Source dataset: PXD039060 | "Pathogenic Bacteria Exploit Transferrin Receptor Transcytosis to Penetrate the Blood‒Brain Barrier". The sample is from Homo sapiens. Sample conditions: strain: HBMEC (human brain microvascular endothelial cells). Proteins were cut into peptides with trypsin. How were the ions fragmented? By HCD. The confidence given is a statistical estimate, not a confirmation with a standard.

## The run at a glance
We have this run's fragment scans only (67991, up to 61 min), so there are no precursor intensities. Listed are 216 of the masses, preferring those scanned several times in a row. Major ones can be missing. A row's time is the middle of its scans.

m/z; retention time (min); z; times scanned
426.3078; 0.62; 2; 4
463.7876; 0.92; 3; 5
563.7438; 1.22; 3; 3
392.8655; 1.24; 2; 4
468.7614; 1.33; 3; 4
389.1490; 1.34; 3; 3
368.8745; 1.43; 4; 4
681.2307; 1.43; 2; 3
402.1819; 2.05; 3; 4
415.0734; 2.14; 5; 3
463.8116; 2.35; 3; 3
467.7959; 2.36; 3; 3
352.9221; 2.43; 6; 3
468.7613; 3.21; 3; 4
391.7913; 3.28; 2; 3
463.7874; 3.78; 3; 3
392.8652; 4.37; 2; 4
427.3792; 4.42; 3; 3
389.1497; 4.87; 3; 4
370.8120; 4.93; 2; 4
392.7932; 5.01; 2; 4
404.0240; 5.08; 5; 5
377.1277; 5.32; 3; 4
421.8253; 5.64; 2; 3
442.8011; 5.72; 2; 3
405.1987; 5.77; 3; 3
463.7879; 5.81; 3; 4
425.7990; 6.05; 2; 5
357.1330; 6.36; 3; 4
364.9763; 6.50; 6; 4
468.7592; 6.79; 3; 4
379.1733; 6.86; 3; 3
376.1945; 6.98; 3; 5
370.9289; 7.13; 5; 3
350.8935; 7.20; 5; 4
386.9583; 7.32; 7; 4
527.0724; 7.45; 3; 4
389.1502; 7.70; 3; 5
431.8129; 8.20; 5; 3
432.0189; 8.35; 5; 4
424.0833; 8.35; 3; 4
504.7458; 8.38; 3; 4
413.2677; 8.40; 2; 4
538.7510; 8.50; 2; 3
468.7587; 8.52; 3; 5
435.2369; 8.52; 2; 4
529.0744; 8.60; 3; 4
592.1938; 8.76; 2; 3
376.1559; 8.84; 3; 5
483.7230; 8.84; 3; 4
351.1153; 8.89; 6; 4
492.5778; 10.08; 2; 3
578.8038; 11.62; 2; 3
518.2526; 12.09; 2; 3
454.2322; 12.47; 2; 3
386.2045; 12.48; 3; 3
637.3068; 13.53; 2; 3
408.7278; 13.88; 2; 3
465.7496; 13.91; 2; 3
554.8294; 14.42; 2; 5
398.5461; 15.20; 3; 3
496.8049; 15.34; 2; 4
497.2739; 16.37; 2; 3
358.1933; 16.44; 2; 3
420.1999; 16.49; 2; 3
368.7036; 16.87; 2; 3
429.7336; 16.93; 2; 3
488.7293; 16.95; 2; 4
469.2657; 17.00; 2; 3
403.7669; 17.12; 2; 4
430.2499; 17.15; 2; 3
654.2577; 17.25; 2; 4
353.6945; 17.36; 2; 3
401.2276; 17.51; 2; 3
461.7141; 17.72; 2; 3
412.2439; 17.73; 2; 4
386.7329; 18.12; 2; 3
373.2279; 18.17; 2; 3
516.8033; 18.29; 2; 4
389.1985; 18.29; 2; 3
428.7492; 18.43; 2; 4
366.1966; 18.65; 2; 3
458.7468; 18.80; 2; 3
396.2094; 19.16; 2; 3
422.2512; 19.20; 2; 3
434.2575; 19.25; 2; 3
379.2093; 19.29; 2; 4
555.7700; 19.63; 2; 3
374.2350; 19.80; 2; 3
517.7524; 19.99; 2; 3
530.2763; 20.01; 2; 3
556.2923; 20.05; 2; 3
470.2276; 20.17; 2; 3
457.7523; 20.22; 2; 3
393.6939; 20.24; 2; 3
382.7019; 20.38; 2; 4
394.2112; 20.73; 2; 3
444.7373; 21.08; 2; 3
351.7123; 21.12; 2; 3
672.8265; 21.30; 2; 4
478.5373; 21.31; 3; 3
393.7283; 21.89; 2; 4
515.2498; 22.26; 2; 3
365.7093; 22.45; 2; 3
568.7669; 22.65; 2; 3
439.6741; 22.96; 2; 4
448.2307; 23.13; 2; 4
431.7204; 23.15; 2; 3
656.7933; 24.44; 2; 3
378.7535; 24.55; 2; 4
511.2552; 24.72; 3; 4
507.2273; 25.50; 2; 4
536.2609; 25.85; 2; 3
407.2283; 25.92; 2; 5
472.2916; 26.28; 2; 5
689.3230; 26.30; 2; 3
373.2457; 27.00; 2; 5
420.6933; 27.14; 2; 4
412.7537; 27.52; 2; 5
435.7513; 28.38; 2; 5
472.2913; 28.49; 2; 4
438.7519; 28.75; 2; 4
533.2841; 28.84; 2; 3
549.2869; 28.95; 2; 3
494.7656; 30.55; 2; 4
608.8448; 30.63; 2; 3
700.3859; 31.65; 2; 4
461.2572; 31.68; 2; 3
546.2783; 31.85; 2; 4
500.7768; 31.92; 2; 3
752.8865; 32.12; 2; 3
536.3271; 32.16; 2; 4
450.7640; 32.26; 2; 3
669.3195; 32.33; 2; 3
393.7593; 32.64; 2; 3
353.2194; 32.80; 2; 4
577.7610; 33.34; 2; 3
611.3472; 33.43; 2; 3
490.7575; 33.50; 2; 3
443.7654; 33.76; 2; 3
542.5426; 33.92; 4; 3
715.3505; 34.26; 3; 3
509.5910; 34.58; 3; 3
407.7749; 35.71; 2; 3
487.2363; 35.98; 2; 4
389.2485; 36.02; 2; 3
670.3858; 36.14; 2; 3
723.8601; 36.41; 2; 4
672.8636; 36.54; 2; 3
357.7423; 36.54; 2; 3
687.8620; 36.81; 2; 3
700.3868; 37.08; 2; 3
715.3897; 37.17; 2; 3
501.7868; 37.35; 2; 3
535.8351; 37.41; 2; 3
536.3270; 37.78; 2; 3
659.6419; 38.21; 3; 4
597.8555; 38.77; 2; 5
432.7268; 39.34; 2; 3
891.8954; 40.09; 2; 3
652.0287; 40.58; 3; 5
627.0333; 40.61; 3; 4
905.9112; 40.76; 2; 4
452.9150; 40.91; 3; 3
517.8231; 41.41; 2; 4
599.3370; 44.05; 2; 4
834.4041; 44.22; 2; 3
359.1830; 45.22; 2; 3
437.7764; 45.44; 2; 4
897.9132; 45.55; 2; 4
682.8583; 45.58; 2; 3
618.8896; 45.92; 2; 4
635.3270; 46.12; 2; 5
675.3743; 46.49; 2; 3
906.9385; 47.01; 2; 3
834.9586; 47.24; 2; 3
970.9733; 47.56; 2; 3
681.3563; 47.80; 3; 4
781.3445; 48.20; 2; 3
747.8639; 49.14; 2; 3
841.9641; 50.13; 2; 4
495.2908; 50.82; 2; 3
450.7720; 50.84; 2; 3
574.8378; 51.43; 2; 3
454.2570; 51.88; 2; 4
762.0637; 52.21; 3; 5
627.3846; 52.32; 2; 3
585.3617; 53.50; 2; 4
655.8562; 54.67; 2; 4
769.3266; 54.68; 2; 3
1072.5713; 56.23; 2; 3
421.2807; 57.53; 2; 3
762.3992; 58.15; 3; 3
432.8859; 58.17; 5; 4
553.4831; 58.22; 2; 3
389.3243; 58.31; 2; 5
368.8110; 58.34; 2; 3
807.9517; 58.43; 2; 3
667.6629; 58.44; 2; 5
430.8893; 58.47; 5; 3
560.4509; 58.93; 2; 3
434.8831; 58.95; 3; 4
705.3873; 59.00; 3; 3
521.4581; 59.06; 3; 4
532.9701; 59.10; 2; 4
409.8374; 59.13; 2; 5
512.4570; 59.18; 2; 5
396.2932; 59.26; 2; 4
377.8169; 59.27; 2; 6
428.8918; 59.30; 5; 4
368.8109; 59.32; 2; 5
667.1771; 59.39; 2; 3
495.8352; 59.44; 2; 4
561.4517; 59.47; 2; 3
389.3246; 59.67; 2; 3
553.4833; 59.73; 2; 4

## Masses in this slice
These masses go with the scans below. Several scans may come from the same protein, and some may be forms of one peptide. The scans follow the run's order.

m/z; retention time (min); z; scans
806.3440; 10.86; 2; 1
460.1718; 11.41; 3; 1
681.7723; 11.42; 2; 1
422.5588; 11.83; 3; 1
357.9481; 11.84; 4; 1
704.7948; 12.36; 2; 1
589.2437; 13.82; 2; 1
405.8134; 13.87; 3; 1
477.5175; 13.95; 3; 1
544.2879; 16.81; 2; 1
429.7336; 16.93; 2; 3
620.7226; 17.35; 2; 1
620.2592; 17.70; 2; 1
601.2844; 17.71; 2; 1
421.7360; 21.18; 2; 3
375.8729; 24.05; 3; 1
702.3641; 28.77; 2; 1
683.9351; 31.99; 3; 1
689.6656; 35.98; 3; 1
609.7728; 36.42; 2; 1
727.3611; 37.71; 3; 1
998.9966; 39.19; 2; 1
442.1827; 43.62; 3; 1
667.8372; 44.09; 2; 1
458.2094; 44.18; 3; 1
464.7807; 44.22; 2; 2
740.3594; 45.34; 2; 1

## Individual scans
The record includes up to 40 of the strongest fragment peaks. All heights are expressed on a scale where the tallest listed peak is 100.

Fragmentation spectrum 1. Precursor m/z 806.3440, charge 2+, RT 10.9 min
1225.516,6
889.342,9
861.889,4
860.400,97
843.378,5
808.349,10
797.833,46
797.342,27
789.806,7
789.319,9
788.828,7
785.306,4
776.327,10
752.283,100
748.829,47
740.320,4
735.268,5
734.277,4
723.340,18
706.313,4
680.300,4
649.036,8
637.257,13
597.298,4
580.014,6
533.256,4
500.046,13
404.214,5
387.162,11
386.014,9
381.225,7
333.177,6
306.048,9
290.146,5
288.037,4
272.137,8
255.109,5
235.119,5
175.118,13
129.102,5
Call: DRDYSDHPSGGSYR 0.99
Source protein: RNA-binding motif protein, X chromosome (RBMX, P38159) (or a close relative)
Fragment ions: 175.118 = y1; 235.119 = internal HP; 255.109 = b2-NH3; 272.137 = b2; 387.162 = b3; 637.257 = b5; 706.313 = y7-NH3; 723.340 = y7; 734.277 = b6-H2O; 740.320 = y13-NH3++; 748.829 = y13++; 752.283 = b6; 797.342 = precursor-H2O++; 797.833 = precursor-NH3++; 843.378 = y8-NH3; 860.400 = y8; 889.342 = b7; 1225.516 = y11

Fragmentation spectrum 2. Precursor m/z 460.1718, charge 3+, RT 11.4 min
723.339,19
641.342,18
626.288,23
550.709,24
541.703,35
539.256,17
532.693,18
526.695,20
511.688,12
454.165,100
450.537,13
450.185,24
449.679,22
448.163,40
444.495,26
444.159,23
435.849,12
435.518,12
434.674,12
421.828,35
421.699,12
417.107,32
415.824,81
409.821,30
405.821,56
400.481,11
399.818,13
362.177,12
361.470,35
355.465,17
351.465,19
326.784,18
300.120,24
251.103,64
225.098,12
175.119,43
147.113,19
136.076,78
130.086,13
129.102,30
Call: DYSDHPSGGSYR + a calcium ion in place of two protons (+37.947 Da) (site open) 0.40
Source protein: RNA-binding motif protein, X chromosome (RBMX, P38159) (or a close relative), if the peptide is right
Fragment ions: 136.076 = imm(Y); 175.119 = y1; 251.103 = a2; 362.177 = y7++; 421.699 = y8-H2O++; 421.828 = y11+++; 454.165 = precursor-H2O+++; 539.256 = y5; 541.703 = y10-H2O++; 550.709 = y10++; 626.288 = y6; 723.339 = y7

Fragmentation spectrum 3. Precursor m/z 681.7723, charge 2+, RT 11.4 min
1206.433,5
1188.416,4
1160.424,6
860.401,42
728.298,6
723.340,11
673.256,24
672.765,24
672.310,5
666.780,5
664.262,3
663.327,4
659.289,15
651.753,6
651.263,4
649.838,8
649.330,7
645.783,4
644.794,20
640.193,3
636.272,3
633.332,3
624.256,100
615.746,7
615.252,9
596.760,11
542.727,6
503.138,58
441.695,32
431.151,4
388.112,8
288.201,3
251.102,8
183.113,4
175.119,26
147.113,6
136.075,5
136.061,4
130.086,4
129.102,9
Call: no confident match

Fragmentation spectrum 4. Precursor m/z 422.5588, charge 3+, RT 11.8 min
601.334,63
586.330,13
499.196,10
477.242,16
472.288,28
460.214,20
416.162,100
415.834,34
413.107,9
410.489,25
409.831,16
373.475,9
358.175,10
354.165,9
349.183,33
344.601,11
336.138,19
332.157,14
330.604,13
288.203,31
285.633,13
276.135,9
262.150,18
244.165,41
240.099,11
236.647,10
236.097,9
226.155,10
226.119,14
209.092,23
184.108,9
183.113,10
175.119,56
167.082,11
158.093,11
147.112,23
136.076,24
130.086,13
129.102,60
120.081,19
Call: KGIEHDNPISR 0.90
Source protein: Transformation/transcription domain-associated protein (TRRAP, Q9Y4A5)
Fragment ions: 158.093 = y1-NH3; 175.119 = y1; 236.647 = y4++; 262.150 = y2; 332.157 = b6-NH3++; 472.288 = y4; 586.330 = y5

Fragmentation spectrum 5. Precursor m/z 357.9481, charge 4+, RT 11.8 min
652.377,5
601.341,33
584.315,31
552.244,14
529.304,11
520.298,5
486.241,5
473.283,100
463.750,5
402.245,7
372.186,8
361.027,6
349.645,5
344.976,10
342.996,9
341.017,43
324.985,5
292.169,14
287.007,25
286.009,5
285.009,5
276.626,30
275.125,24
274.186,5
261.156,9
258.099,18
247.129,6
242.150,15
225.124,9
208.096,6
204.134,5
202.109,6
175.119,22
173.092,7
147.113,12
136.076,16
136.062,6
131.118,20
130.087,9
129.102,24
Call: HHPSIRPTLEGGK 0.99
Source protein: Electron transfer flavoprotein-ubiquinone oxidoreductase, mitochondrial (ETFDH, Q16134)
Fragment ions: 129.102 = y1-H2O; 130.087 = y1-NH3; 147.113 = y1; 204.134 = y2; 247.129 = a2; 261.156 = y3; 275.125 = b2; 372.186 = y4-H2O; 463.750 = b8++; 520.298 = b9++; 529.304 = y10++

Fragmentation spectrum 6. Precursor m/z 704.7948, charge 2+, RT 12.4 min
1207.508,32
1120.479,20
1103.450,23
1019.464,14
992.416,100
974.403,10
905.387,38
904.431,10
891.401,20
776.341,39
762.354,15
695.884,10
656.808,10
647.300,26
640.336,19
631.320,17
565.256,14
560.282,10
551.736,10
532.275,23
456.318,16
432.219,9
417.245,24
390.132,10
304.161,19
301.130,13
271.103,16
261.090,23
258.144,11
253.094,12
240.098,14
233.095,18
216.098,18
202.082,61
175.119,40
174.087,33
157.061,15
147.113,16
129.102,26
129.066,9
Call: NSSQSEEDDIER 0.99
Source protein: BCL2/adenovirus E1B 19 kDa protein-interacting protein 3 (BNIP3, Q12983)
Fragment ions: 174.087 = a2; 175.119 = y1; 202.082 = b2; 216.098 = internal SQ; 271.103 = b3-H2O; 304.161 = y2; 417.245 = y3; 532.275 = y4; 551.736 = y9-H2O++; 647.300 = y5; 776.341 = y6; 905.387 = y7; 974.403 = y8-H2O; 992.416 = y8; 1103.450 = y9-NH3; 1120.479 = y9; 1207.508 = y10

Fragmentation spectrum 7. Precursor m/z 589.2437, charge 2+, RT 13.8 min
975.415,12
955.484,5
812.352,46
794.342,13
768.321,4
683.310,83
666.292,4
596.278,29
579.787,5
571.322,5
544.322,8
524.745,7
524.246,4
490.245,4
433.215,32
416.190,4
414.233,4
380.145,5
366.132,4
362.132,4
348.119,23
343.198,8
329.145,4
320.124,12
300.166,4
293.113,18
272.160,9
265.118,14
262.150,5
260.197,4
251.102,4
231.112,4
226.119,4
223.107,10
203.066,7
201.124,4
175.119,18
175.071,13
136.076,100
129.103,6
Call: DSYESYGNSR 0.99
Source protein: RNA-binding motif protein, X chromosome (RBMX, P38159) (or a close relative)
Fragment ions: 136.076 = imm(Y); 175.071 = a2; 175.119 = y1; 203.066 = b2; 223.107 = internal SY-CO; 251.102 = internal SY; 262.150 = y2; 265.118 = internal YE-CO; 293.113 = internal YE; 348.119 = b3-H2O; 362.132 = internal SYE-H2O; 366.132 = b3; 380.145 = internal SYE; 416.190 = y4-NH3; 433.215 = y4; 596.278 = y5; 683.310 = y6; 794.342 = y7-H2O; 812.352 = y7; 975.415 = y8

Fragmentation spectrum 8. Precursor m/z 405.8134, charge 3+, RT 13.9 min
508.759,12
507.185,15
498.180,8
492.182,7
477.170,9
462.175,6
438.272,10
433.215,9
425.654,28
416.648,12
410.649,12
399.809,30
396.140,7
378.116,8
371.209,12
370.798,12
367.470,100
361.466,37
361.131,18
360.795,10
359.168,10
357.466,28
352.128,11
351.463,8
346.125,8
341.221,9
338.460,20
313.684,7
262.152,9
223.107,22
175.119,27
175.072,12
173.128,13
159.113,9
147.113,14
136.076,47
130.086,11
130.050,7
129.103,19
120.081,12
Compared with scan 7, this peptide measures about 37.95 Da heavier. Shared peaks include scan 7's y1, y2 and y4.
Call: DSYESYGNSR with a calcium ion in place of two protons (+37.947 Da); the site is not settled 0.90
Source protein: RNA-binding motif protein, X chromosome (RBMX, P38159) (or a close relative)
Fragment ions: 136.076 = imm(Y); 175.072 = a2; 175.119 = y1; 262.152 = y2; 338.460 = y8+++; 359.168 = y3-NH3; 367.470 = y9+++; 399.809 = precursor-H2O+++; 416.648 = y7-H2O++; 425.654 = y7++; 433.215 = y4; 498.180 = y8-H2O++; 507.185 = y8++

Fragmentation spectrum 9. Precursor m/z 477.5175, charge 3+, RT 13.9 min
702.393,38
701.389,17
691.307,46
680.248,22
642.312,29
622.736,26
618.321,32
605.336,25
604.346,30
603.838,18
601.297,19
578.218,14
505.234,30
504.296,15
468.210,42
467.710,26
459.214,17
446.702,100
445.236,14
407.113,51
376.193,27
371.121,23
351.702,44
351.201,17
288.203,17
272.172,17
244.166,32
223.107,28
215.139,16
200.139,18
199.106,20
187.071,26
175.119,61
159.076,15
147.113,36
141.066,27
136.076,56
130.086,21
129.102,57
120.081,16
Call: ADAEGESDLENSR plus a calcium ion in place of two protons (+37.947 Da), site not determined 0.90
Source protein: Talin-1 (TLN1, Q9Y490)
Fragment ions: 159.076 = a2; 175.119 = y1; 187.071 = b2; 376.193 = y3; 505.234 = y4; 578.218 = y10-H2O++; 601.297 = y5-NH3; 618.321 = y5; 622.736 = y11++; 680.248 = y12++

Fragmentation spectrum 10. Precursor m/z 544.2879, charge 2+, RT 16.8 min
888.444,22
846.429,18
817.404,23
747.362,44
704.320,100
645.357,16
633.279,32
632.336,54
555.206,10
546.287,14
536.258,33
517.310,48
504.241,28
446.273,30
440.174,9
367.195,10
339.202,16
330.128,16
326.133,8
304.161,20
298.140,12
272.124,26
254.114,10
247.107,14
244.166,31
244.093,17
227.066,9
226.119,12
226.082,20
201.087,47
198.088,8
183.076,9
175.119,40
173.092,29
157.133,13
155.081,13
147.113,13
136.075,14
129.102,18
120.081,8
Call: AEEIVAAQEK 0.99
Source protein: Transformation/transcription domain-associated protein (TRRAP, Q9Y4A5)
Fragment ions: 129.102 = y1-H2O; 147.113 = y1; 173.092 = a2; 183.076 = b2-H2O; 201.087 = b2; 330.128 = b3; 546.287 = y5; 645.357 = y6

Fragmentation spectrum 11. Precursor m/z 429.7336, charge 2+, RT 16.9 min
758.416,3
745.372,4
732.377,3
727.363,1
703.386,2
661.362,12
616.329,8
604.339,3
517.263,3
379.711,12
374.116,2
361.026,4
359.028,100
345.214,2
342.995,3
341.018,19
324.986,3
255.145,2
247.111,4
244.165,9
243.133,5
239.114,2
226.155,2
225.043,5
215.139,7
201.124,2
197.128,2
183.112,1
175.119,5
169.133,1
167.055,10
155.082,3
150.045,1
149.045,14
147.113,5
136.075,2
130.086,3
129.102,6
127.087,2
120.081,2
Call: IEVGDTPK 0.99
Source protein: Protein transport protein Sec61 subunit alpha isoform 1 (SEC61A1, P61619) (or a close relative)
Fragment ions: 129.102 = y1-H2O; 130.086 = y1-NH3; 147.113 = y1; 215.139 = a2; 226.155 = y2-H2O; 243.133 = b2; 244.165 = y2; 345.214 = y3; 517.263 = y5; 616.329 = y6; 727.363 = y7-H2O; 745.372 = y7

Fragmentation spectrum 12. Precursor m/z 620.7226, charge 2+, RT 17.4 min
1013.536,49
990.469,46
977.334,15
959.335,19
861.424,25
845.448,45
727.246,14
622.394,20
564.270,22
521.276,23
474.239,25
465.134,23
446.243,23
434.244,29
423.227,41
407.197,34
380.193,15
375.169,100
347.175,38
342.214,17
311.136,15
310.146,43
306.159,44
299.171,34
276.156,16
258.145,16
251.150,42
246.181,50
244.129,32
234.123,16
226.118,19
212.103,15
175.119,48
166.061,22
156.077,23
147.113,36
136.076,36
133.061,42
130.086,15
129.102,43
Call: GGHMDDGGYSMN 0.75
Source protein: RNA-binding motif protein, X chromosome (RBMX, P38159) (or a close relative), if the peptide is right
Fragment ions: 133.061 = y1; 136.076 = imm(Y); 727.246 = b8; 959.335 = b10-H2O; 977.334 = b10

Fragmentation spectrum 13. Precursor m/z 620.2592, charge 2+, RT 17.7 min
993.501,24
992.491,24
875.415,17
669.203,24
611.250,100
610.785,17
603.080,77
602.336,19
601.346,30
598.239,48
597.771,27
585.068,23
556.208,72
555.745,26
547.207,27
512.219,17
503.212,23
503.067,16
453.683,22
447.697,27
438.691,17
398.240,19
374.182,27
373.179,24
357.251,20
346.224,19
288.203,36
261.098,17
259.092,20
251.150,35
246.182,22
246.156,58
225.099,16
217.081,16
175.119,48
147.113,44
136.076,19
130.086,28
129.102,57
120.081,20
Call: SEETLDEGPPK + a calcium ion in place of two protons (+37.947 Da) (site open) 0.35
Source protein: Peptidyl-prolyl cis-trans isomerase FKBP3 (FKBP3, Q00688), if the peptide is right
Fragment ions: 129.102 = y1-H2O; 130.086 = y1-NH3; 147.113 = y1; 217.081 = b2; 398.240 = y4; 438.691 = y8-H2O++; 447.697 = y8++; 503.212 = y9-H2O++; 512.219 = y9++; 611.250 = precursor-H2O++

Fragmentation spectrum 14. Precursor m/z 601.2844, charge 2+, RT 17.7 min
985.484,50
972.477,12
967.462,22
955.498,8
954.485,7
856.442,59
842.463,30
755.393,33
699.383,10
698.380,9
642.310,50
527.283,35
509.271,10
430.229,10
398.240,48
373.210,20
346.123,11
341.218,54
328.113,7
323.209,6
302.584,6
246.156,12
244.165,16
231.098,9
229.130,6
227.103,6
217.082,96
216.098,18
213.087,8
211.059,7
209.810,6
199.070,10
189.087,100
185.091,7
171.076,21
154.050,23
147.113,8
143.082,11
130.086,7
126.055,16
Call: SEETLDEGPPK 0.99
Source protein: Peptidyl-prolyl cis-trans isomerase FKBP3 (FKBP3, Q00688)
Fragment ions: 130.086 = y1-NH3; 147.113 = y1; 189.087 = a2; 199.070 = b2-H2O; 213.087 = internal ET-H2O; 217.082 = b2; 231.098 = internal ET; 244.165 = y2; 323.209 = y3-H2O; 328.113 = b3-H2O; 341.218 = y3; 346.123 = b3; 398.240 = y4; 509.271 = y5-H2O; 527.283 = y5; 642.310 = y6; 755.393 = y7; 856.442 = y8; 985.484 = y9

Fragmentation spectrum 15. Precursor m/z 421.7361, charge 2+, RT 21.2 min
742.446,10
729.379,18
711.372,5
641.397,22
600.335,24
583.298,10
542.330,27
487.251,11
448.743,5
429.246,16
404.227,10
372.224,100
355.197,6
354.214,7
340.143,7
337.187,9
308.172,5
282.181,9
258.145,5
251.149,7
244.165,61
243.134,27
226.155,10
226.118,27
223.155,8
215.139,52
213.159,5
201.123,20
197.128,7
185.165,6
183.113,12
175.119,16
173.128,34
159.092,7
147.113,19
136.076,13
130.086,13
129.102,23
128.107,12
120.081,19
Call: LENEIPK 0.25 / ELDLPQK 0.25
The fragments do not clearly separate these candidates.
Fragment ions (top candidate): 129.102 = y1-H2O; 130.086 = y1-NH3; 147.113 = y1; 215.139 = a2; 226.155 = y2-H2O; 243.134 = b2; 244.165 = y2; 600.335 = y5; 711.372 = y6-H2O; 729.379 = y6

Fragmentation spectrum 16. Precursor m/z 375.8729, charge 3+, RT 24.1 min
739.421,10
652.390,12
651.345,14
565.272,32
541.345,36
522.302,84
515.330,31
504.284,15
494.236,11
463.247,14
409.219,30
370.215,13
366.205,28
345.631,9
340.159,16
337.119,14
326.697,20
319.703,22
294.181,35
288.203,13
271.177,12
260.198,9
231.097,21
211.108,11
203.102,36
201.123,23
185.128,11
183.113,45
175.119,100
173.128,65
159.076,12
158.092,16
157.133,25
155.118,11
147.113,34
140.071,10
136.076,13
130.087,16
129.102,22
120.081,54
Call: SLDASHNLLR 0.99
Source protein: Leucine-rich repeat neuronal protein 4 (LRRN4, Q8WUT4)
Fragment ions: 158.092 = y1-NH3; 173.128 = a2; 175.119 = y1; 183.113 = b2-H2O; 201.123 = b2; 271.177 = y2-NH3; 288.203 = y2; 326.697 = y5++; 370.215 = y6++; 463.247 = y8++; 515.330 = y4; 652.390 = y5; 739.421 = y6

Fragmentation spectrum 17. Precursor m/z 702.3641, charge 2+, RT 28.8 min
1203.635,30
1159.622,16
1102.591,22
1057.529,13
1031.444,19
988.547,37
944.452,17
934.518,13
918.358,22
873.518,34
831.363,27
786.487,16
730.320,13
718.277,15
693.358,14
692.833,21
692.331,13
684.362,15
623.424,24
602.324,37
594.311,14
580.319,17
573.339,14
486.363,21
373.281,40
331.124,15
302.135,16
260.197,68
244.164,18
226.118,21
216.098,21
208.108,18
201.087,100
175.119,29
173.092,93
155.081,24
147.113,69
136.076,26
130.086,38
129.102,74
Call: AETNDSYHIILK 0.99
Source protein: Alpha-globin transcription factor CP2 (TFCP2, Q12800)
Fragment ions: 129.102 = y1-H2O; 130.086 = y1-NH3; 136.076 = imm(Y); 147.113 = y1; 173.092 = a2; 201.087 = b2; 216.098 = internal TN; 260.197 = y2; 302.135 = b3; 331.124 = internal TND; 373.281 = y3; 486.363 = y4; 602.324 = y10++; 623.424 = y5; 693.358 = precursor-H2O++; 786.487 = y6; 873.518 = y7; 918.358 = b8; 988.547 = y8; 1031.444 = b9; 1102.591 = y9; 1203.635 = y10

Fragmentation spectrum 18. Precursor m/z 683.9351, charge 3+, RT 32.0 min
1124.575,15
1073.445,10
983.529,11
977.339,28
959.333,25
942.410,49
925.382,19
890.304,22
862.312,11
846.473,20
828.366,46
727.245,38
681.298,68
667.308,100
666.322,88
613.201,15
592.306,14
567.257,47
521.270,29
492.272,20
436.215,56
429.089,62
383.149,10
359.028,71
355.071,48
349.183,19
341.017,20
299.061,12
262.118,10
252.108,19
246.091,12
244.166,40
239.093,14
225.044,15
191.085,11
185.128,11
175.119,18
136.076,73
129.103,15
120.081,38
Call: GGHMDDGGYSMNFNMSSSR 0.99
Source protein: RNA-binding motif protein, X chromosome (RBMX, P38159) (or a close relative)
Fragment ions: 120.081 = imm(F); 136.076 = imm(Y); 175.119 = y1; 246.091 = internal MN; 252.108 = b3; 262.118 = internal NF; 349.183 = y3; 383.149 = b4; 436.215 = y4; 567.257 = y5; 613.201 = b6; 681.298 = y6; 727.245 = b8; 828.366 = y7; 862.312 = a9; 890.304 = b9; 925.382 = y8-NH3; 942.410 = y8; 959.333 = b10-H2O; 977.339 = b10; 1073.445 = y9

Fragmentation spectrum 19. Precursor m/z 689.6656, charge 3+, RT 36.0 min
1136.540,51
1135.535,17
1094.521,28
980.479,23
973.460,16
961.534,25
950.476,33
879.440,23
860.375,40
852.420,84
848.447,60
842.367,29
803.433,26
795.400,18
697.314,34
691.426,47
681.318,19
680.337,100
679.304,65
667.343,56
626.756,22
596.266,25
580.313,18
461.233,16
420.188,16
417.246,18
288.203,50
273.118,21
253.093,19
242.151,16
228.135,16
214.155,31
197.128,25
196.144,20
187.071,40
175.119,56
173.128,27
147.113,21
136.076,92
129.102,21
Call: HDETLTYLNQGQSYEIR 0.99
Source protein: Alpha-globin transcription factor CP2 (TFCP2, Q12800) (or a close relative)
Fragment ions: 136.076 = imm(Y); 175.119 = y1; 228.135 = internal LN; 253.093 = b2; 273.118 = internal GQS; 288.203 = y2; 417.246 = y3; 580.313 = y4; 596.266 = b5; 667.343 = y5; 679.304 = b6-H2O; 697.314 = b6; 795.400 = y6; 842.367 = b7-H2O; 852.420 = y7; 860.375 = b7; 973.460 = b8; 980.479 = y8; 1094.521 = y9

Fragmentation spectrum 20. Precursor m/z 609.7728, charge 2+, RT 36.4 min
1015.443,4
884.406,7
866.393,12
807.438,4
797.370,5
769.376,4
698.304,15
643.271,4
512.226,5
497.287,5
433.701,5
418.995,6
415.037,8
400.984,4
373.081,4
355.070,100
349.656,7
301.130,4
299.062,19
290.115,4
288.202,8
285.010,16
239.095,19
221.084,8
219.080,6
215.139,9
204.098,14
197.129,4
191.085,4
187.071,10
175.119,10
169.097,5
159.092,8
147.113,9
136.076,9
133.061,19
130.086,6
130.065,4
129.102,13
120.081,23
Call: HYGPGWVSMAN 0.99
Source protein: Peptidyl-prolyl cis-trans isomerase B (PPIB, P23284)
Fragment ions: 133.061 = y1; 136.076 = imm(Y); 159.092 = imm(W); 187.071 = y2-NH3; 204.098 = y2; 290.115 = internal SMA; 301.130 = b2; 349.656 = b6++; 433.701 = b8-H2O++; 512.226 = b5; 698.304 = b6; 769.376 = a7; 797.370 = b7; 866.393 = b8-H2O; 884.406 = b8; 1015.443 = b9

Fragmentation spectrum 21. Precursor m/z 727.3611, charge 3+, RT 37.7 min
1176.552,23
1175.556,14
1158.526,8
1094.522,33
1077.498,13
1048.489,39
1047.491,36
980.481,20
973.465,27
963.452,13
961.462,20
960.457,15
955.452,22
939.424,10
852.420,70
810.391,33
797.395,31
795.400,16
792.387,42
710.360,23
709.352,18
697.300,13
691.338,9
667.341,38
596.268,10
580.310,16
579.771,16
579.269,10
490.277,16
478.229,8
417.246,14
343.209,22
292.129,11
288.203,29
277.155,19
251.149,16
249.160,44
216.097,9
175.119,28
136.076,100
Relative to scan 19, the neutral mass is about 113.09 Da heavier. Shared peaks include scan 19's y2, y3, y4, y5, y6, y7, y8 and y9. Shifted by that mass: that scan's b5 to 709.352 (b6 here), b6 to 810.391 (b7 here), b7 to 973.465 (b8 here).
Call: LHDETLTYLNQGQSYEIR 0.99
Source protein: Alpha-globin transcription factor CP2 (TFCP2, Q12800) (or a close relative)
Fragment ions: 136.076 = imm(Y); 175.119 = y1; 216.097 = internal QS; 249.160 = internal YL-CO; 251.149 = b2; 277.155 = internal YL; 288.203 = y2; 417.246 = y3; 478.229 = b8-H2O++; 580.310 = y4; 596.268 = b5; 667.341 = y5; 691.338 = b6-H2O; 709.352 = b6; 792.387 = b7-H2O; 795.400 = y6; 810.391 = b7; 852.420 = y7; 955.452 = b8-H2O; 963.452 = y8-NH3; 973.465 = b8; 980.481 = y8; 1077.498 = y9-NH3; 1094.522 = y9

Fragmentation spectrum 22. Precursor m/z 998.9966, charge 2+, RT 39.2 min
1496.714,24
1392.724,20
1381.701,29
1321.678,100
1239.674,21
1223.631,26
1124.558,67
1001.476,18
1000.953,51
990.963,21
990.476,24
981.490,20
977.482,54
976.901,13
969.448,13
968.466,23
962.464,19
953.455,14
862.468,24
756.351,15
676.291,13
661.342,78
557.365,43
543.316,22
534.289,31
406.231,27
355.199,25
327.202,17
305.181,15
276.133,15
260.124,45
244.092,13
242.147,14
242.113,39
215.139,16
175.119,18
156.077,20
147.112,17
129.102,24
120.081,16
Call: TGTLQDGTVFDTNIQTSAK 0.99
Source protein: Peptidyl-prolyl cis-trans isomerase FKBP3 (FKBP3, Q00688)
Fragment ions: 120.081 = imm(F); 129.102 = y1-H2O; 147.112 = y1; 215.139 = internal TL; 242.113 = b3-H2O; 244.092 = internal QD; 260.124 = b3; 305.181 = y3; 355.199 = b4-H2O; 406.231 = y4; 534.289 = y5; 756.351 = b8-H2O; 862.468 = y8; 977.482 = y9; 990.476 = precursor-NH3++; 1124.558 = y10; 1223.631 = y11; 1381.701 = y13; 1496.714 = y14

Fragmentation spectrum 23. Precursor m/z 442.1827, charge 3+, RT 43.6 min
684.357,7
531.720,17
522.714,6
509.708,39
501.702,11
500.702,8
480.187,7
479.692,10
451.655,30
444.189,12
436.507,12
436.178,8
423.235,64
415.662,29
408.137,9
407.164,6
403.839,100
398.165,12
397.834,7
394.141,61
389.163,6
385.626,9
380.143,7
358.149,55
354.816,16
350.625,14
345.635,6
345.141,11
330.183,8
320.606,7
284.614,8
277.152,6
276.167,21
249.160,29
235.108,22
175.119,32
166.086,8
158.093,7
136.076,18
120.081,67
Call: DFMIQGGDFTR + a calcium ion in place of two protons (+37.947 Da) (site open) 0.90
Source protein: Peptidyl-prolyl cis-trans isomerase B (PPIB, P23284)
Fragment ions: 120.081 = imm(F); 158.093 = y1-NH3; 175.119 = y1; 235.108 = a2; 276.167 = y2; 354.816 = y9+++; 394.141 = b3; 403.839 = y10+++; 423.235 = y3; 436.178 = precursor-H2O+++; 436.507 = precursor-NH3+++; 522.714 = y9-H2O++; 531.720 = y9++

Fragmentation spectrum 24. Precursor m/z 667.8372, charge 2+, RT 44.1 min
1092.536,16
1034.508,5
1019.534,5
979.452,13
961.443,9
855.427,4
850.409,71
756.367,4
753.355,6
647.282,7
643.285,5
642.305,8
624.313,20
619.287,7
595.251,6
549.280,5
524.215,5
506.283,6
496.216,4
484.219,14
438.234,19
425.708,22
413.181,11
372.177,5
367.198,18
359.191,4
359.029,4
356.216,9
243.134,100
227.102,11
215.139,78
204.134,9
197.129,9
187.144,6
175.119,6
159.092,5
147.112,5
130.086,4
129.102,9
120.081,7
Call: LEIEPEWAYGK 0.99
Source protein: Peptidyl-prolyl cis-trans isomerase FKBP3 (FKBP3, Q00688)
Fragment ions: 129.102 = y1-H2O; 130.086 = y1-NH3; 147.112 = y1; 159.092 = imm(W); 204.134 = y2; 215.139 = a2; 227.102 = internal EP; 243.134 = b2; 356.216 = b3; 367.198 = y3; 372.177 = internal EIE; 413.181 = internal PEW; 425.708 = y7++; 438.234 = y4; 484.219 = internal PEWA; 624.313 = y5; 647.282 = internal PEWAY; 753.355 = y6; 850.409 = y7; 961.443 = y8-H2O; 979.452 = y8; 1092.536 = y9

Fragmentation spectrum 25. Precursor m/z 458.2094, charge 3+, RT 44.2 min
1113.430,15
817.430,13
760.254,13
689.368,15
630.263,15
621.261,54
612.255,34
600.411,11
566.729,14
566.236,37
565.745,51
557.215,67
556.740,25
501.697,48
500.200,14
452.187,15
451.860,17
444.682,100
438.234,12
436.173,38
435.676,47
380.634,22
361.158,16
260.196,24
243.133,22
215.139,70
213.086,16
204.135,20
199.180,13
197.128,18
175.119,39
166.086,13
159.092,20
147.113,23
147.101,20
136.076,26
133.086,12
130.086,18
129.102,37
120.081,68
Compared with scan 24, this peptide measures about 37.95 Da heavier. Recurring here: scan 24's b2, y1, y2 and y4. Moved by the same mass, divided by the ion's charge: that scan's y7++ to 444.682.
Call: LEIEPEWAYGK with a calcium ion in place of two protons (+37.947 Da) (unlocalised) 0.90
Source protein: Peptidyl-prolyl cis-trans isomerase FKBP3 (FKBP3, Q00688)
Fragment ions: 129.102 = y1-H2O; 130.086 = y1-NH3; 136.076 = imm(Y); 147.113 = y1; 159.092 = imm(W); 204.135 = y2; 215.139 = a2; 243.133 = b2; 435.676 = y7-H2O++; 436.173 = y7-NH3++; 438.234 = y4; 444.682 = y7++; 500.200 = y8-H2O++; 556.740 = y9-H2O++; 565.745 = y9++; 621.261 = y10-H2O++; 630.263 = y10++

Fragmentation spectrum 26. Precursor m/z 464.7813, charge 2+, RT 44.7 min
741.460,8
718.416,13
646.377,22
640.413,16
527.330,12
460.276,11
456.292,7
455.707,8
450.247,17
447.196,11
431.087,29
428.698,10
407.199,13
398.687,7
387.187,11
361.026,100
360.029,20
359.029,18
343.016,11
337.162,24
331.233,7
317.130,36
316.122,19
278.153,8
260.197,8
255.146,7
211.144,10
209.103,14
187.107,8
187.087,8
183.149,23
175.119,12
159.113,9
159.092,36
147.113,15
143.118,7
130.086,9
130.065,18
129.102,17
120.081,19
Call: PLLEVVMK 0.55
Source protein: Transformation/transcription domain-associated protein (TRRAP, Q9Y4A5), if the peptide is right
Fragment ions: 129.102 = y1-H2O; 130.086 = y1-NH3; 147.113 = y1; 183.149 = a2; 211.144 = b2; 278.153 = y2; 718.416 = y6

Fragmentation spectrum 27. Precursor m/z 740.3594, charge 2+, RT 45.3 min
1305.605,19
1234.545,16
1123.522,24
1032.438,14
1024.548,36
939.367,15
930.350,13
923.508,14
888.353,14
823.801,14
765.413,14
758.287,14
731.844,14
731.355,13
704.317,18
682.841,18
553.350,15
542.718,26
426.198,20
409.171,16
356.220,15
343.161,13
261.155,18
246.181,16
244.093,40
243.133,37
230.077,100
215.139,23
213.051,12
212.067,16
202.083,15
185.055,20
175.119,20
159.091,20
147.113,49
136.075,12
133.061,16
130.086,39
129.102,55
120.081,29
Call: none found

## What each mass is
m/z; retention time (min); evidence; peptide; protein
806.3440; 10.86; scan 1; DRDYSDHPSGGSYR; RBMX (or a close relative)
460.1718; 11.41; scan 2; DYSDHPSGGSYR with a calcium ion in place of two protons (+37.947 Da); the site is not settled (only a guess); RBMX (or a close relative), if the peptide is right
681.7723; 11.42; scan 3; no label; -
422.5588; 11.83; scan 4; KGIEHDNPISR; TRRAP
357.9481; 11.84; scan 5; HHPSIRPTLEGGK; ETFDH
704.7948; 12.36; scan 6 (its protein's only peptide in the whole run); NSSQSEEDDIER; BNIP3 (rests on one peptide)
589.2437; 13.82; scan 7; DSYESYGNSR; RBMX (or a close relative)
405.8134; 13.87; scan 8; DSYESYGNSR with a calcium ion in place of two protons (+37.947 Da); the site is not settled; RBMX (or a close relative)
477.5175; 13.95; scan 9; ADAEGESDLENSR, carrying a calcium ion in place of two protons (+37.947 Da) at an undetermined site; TLN1
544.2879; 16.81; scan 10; AEEIVAAQEK; TRRAP
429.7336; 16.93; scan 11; IEVGDTPK; SEC61A1 (or a close relative)
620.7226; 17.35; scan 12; GGHMDDGGYSMN (uncertain); RBMX (or a close relative), if the peptide is right
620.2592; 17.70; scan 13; SEETLDEGPPK with a calcium ion in place of two protons (+37.947 Da); the site is not settled (only a guess); FKBP3, if the peptide is right
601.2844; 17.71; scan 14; SEETLDEGPPK; FKBP3
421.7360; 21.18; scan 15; LENEIPK (only a guess); -
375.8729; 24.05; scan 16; SLDASHNLLR; LRRN4
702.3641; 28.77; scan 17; AETNDSYHIILK; TFCP2
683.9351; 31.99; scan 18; GGHMDDGGYSMNFNMSSSR; RBMX (or a close relative)
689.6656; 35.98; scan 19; HDETLTYLNQGQSYEIR; TFCP2 (or a close relative)
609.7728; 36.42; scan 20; HYGPGWVSMAN; PPIB
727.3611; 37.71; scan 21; LHDETLTYLNQGQSYEIR; TFCP2 (or a close relative)
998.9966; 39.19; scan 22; TGTLQDGTVFDTNIQTSAK; FKBP3
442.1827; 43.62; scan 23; DFMIQGGDFTR, carrying a calcium ion in place of two protons (+37.947 Da) at an undetermined site; PPIB
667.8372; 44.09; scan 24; LEIEPEWAYGK; FKBP3
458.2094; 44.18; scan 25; LEIEPEWAYGK and a calcium ion in place of two protons (+37.947 Da), position not fixed by the fragments; FKBP3
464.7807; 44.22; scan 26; PLLEVVMK (uncertain); TRRAP, if the peptide is right
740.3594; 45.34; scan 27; no label; -

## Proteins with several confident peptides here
- Scans 1, 7, 8 and 18: 3 peptides of RNA-binding motif protein, X chromosome (RBMX, P38159). These scans cover residues 126-144 and 269-292 of its 391 residues. Each could also come from a close relative. Scans 2 and 12 may belong here too.
- Scans 4 and 10: 2 peptides of Transformation/transcription domain-associated protein (TRRAP, Q9Y4A5). These scans cover residues 1227-1236 and 3604-3614 of its 3859 residues. Scan 26 may belong here too.
- Scans 14, 22, 24 and 25: 3 peptides of Peptidyl-prolyl cis-trans isomerase FKBP3 (FKBP3, Q00688). These scans cover residues 100-110, 136-154 and 190-200 of its 224 residues. Scan 13 may belong here too.
- Scans 17, 19 and 21: 3 peptides of Alpha-globin transcription factor CP2 (TFCP2, Q12800). These scans cover residues 81-98 and 491-502 of its 502 residues. 2 of the peptides could also come from a close relative.
- Scans 20 and 23: 2 peptides of Peptidyl-prolyl cis-trans isomerase B (PPIB, P23284). These scans cover residues 99-109 and 132-142 of its 216 residues.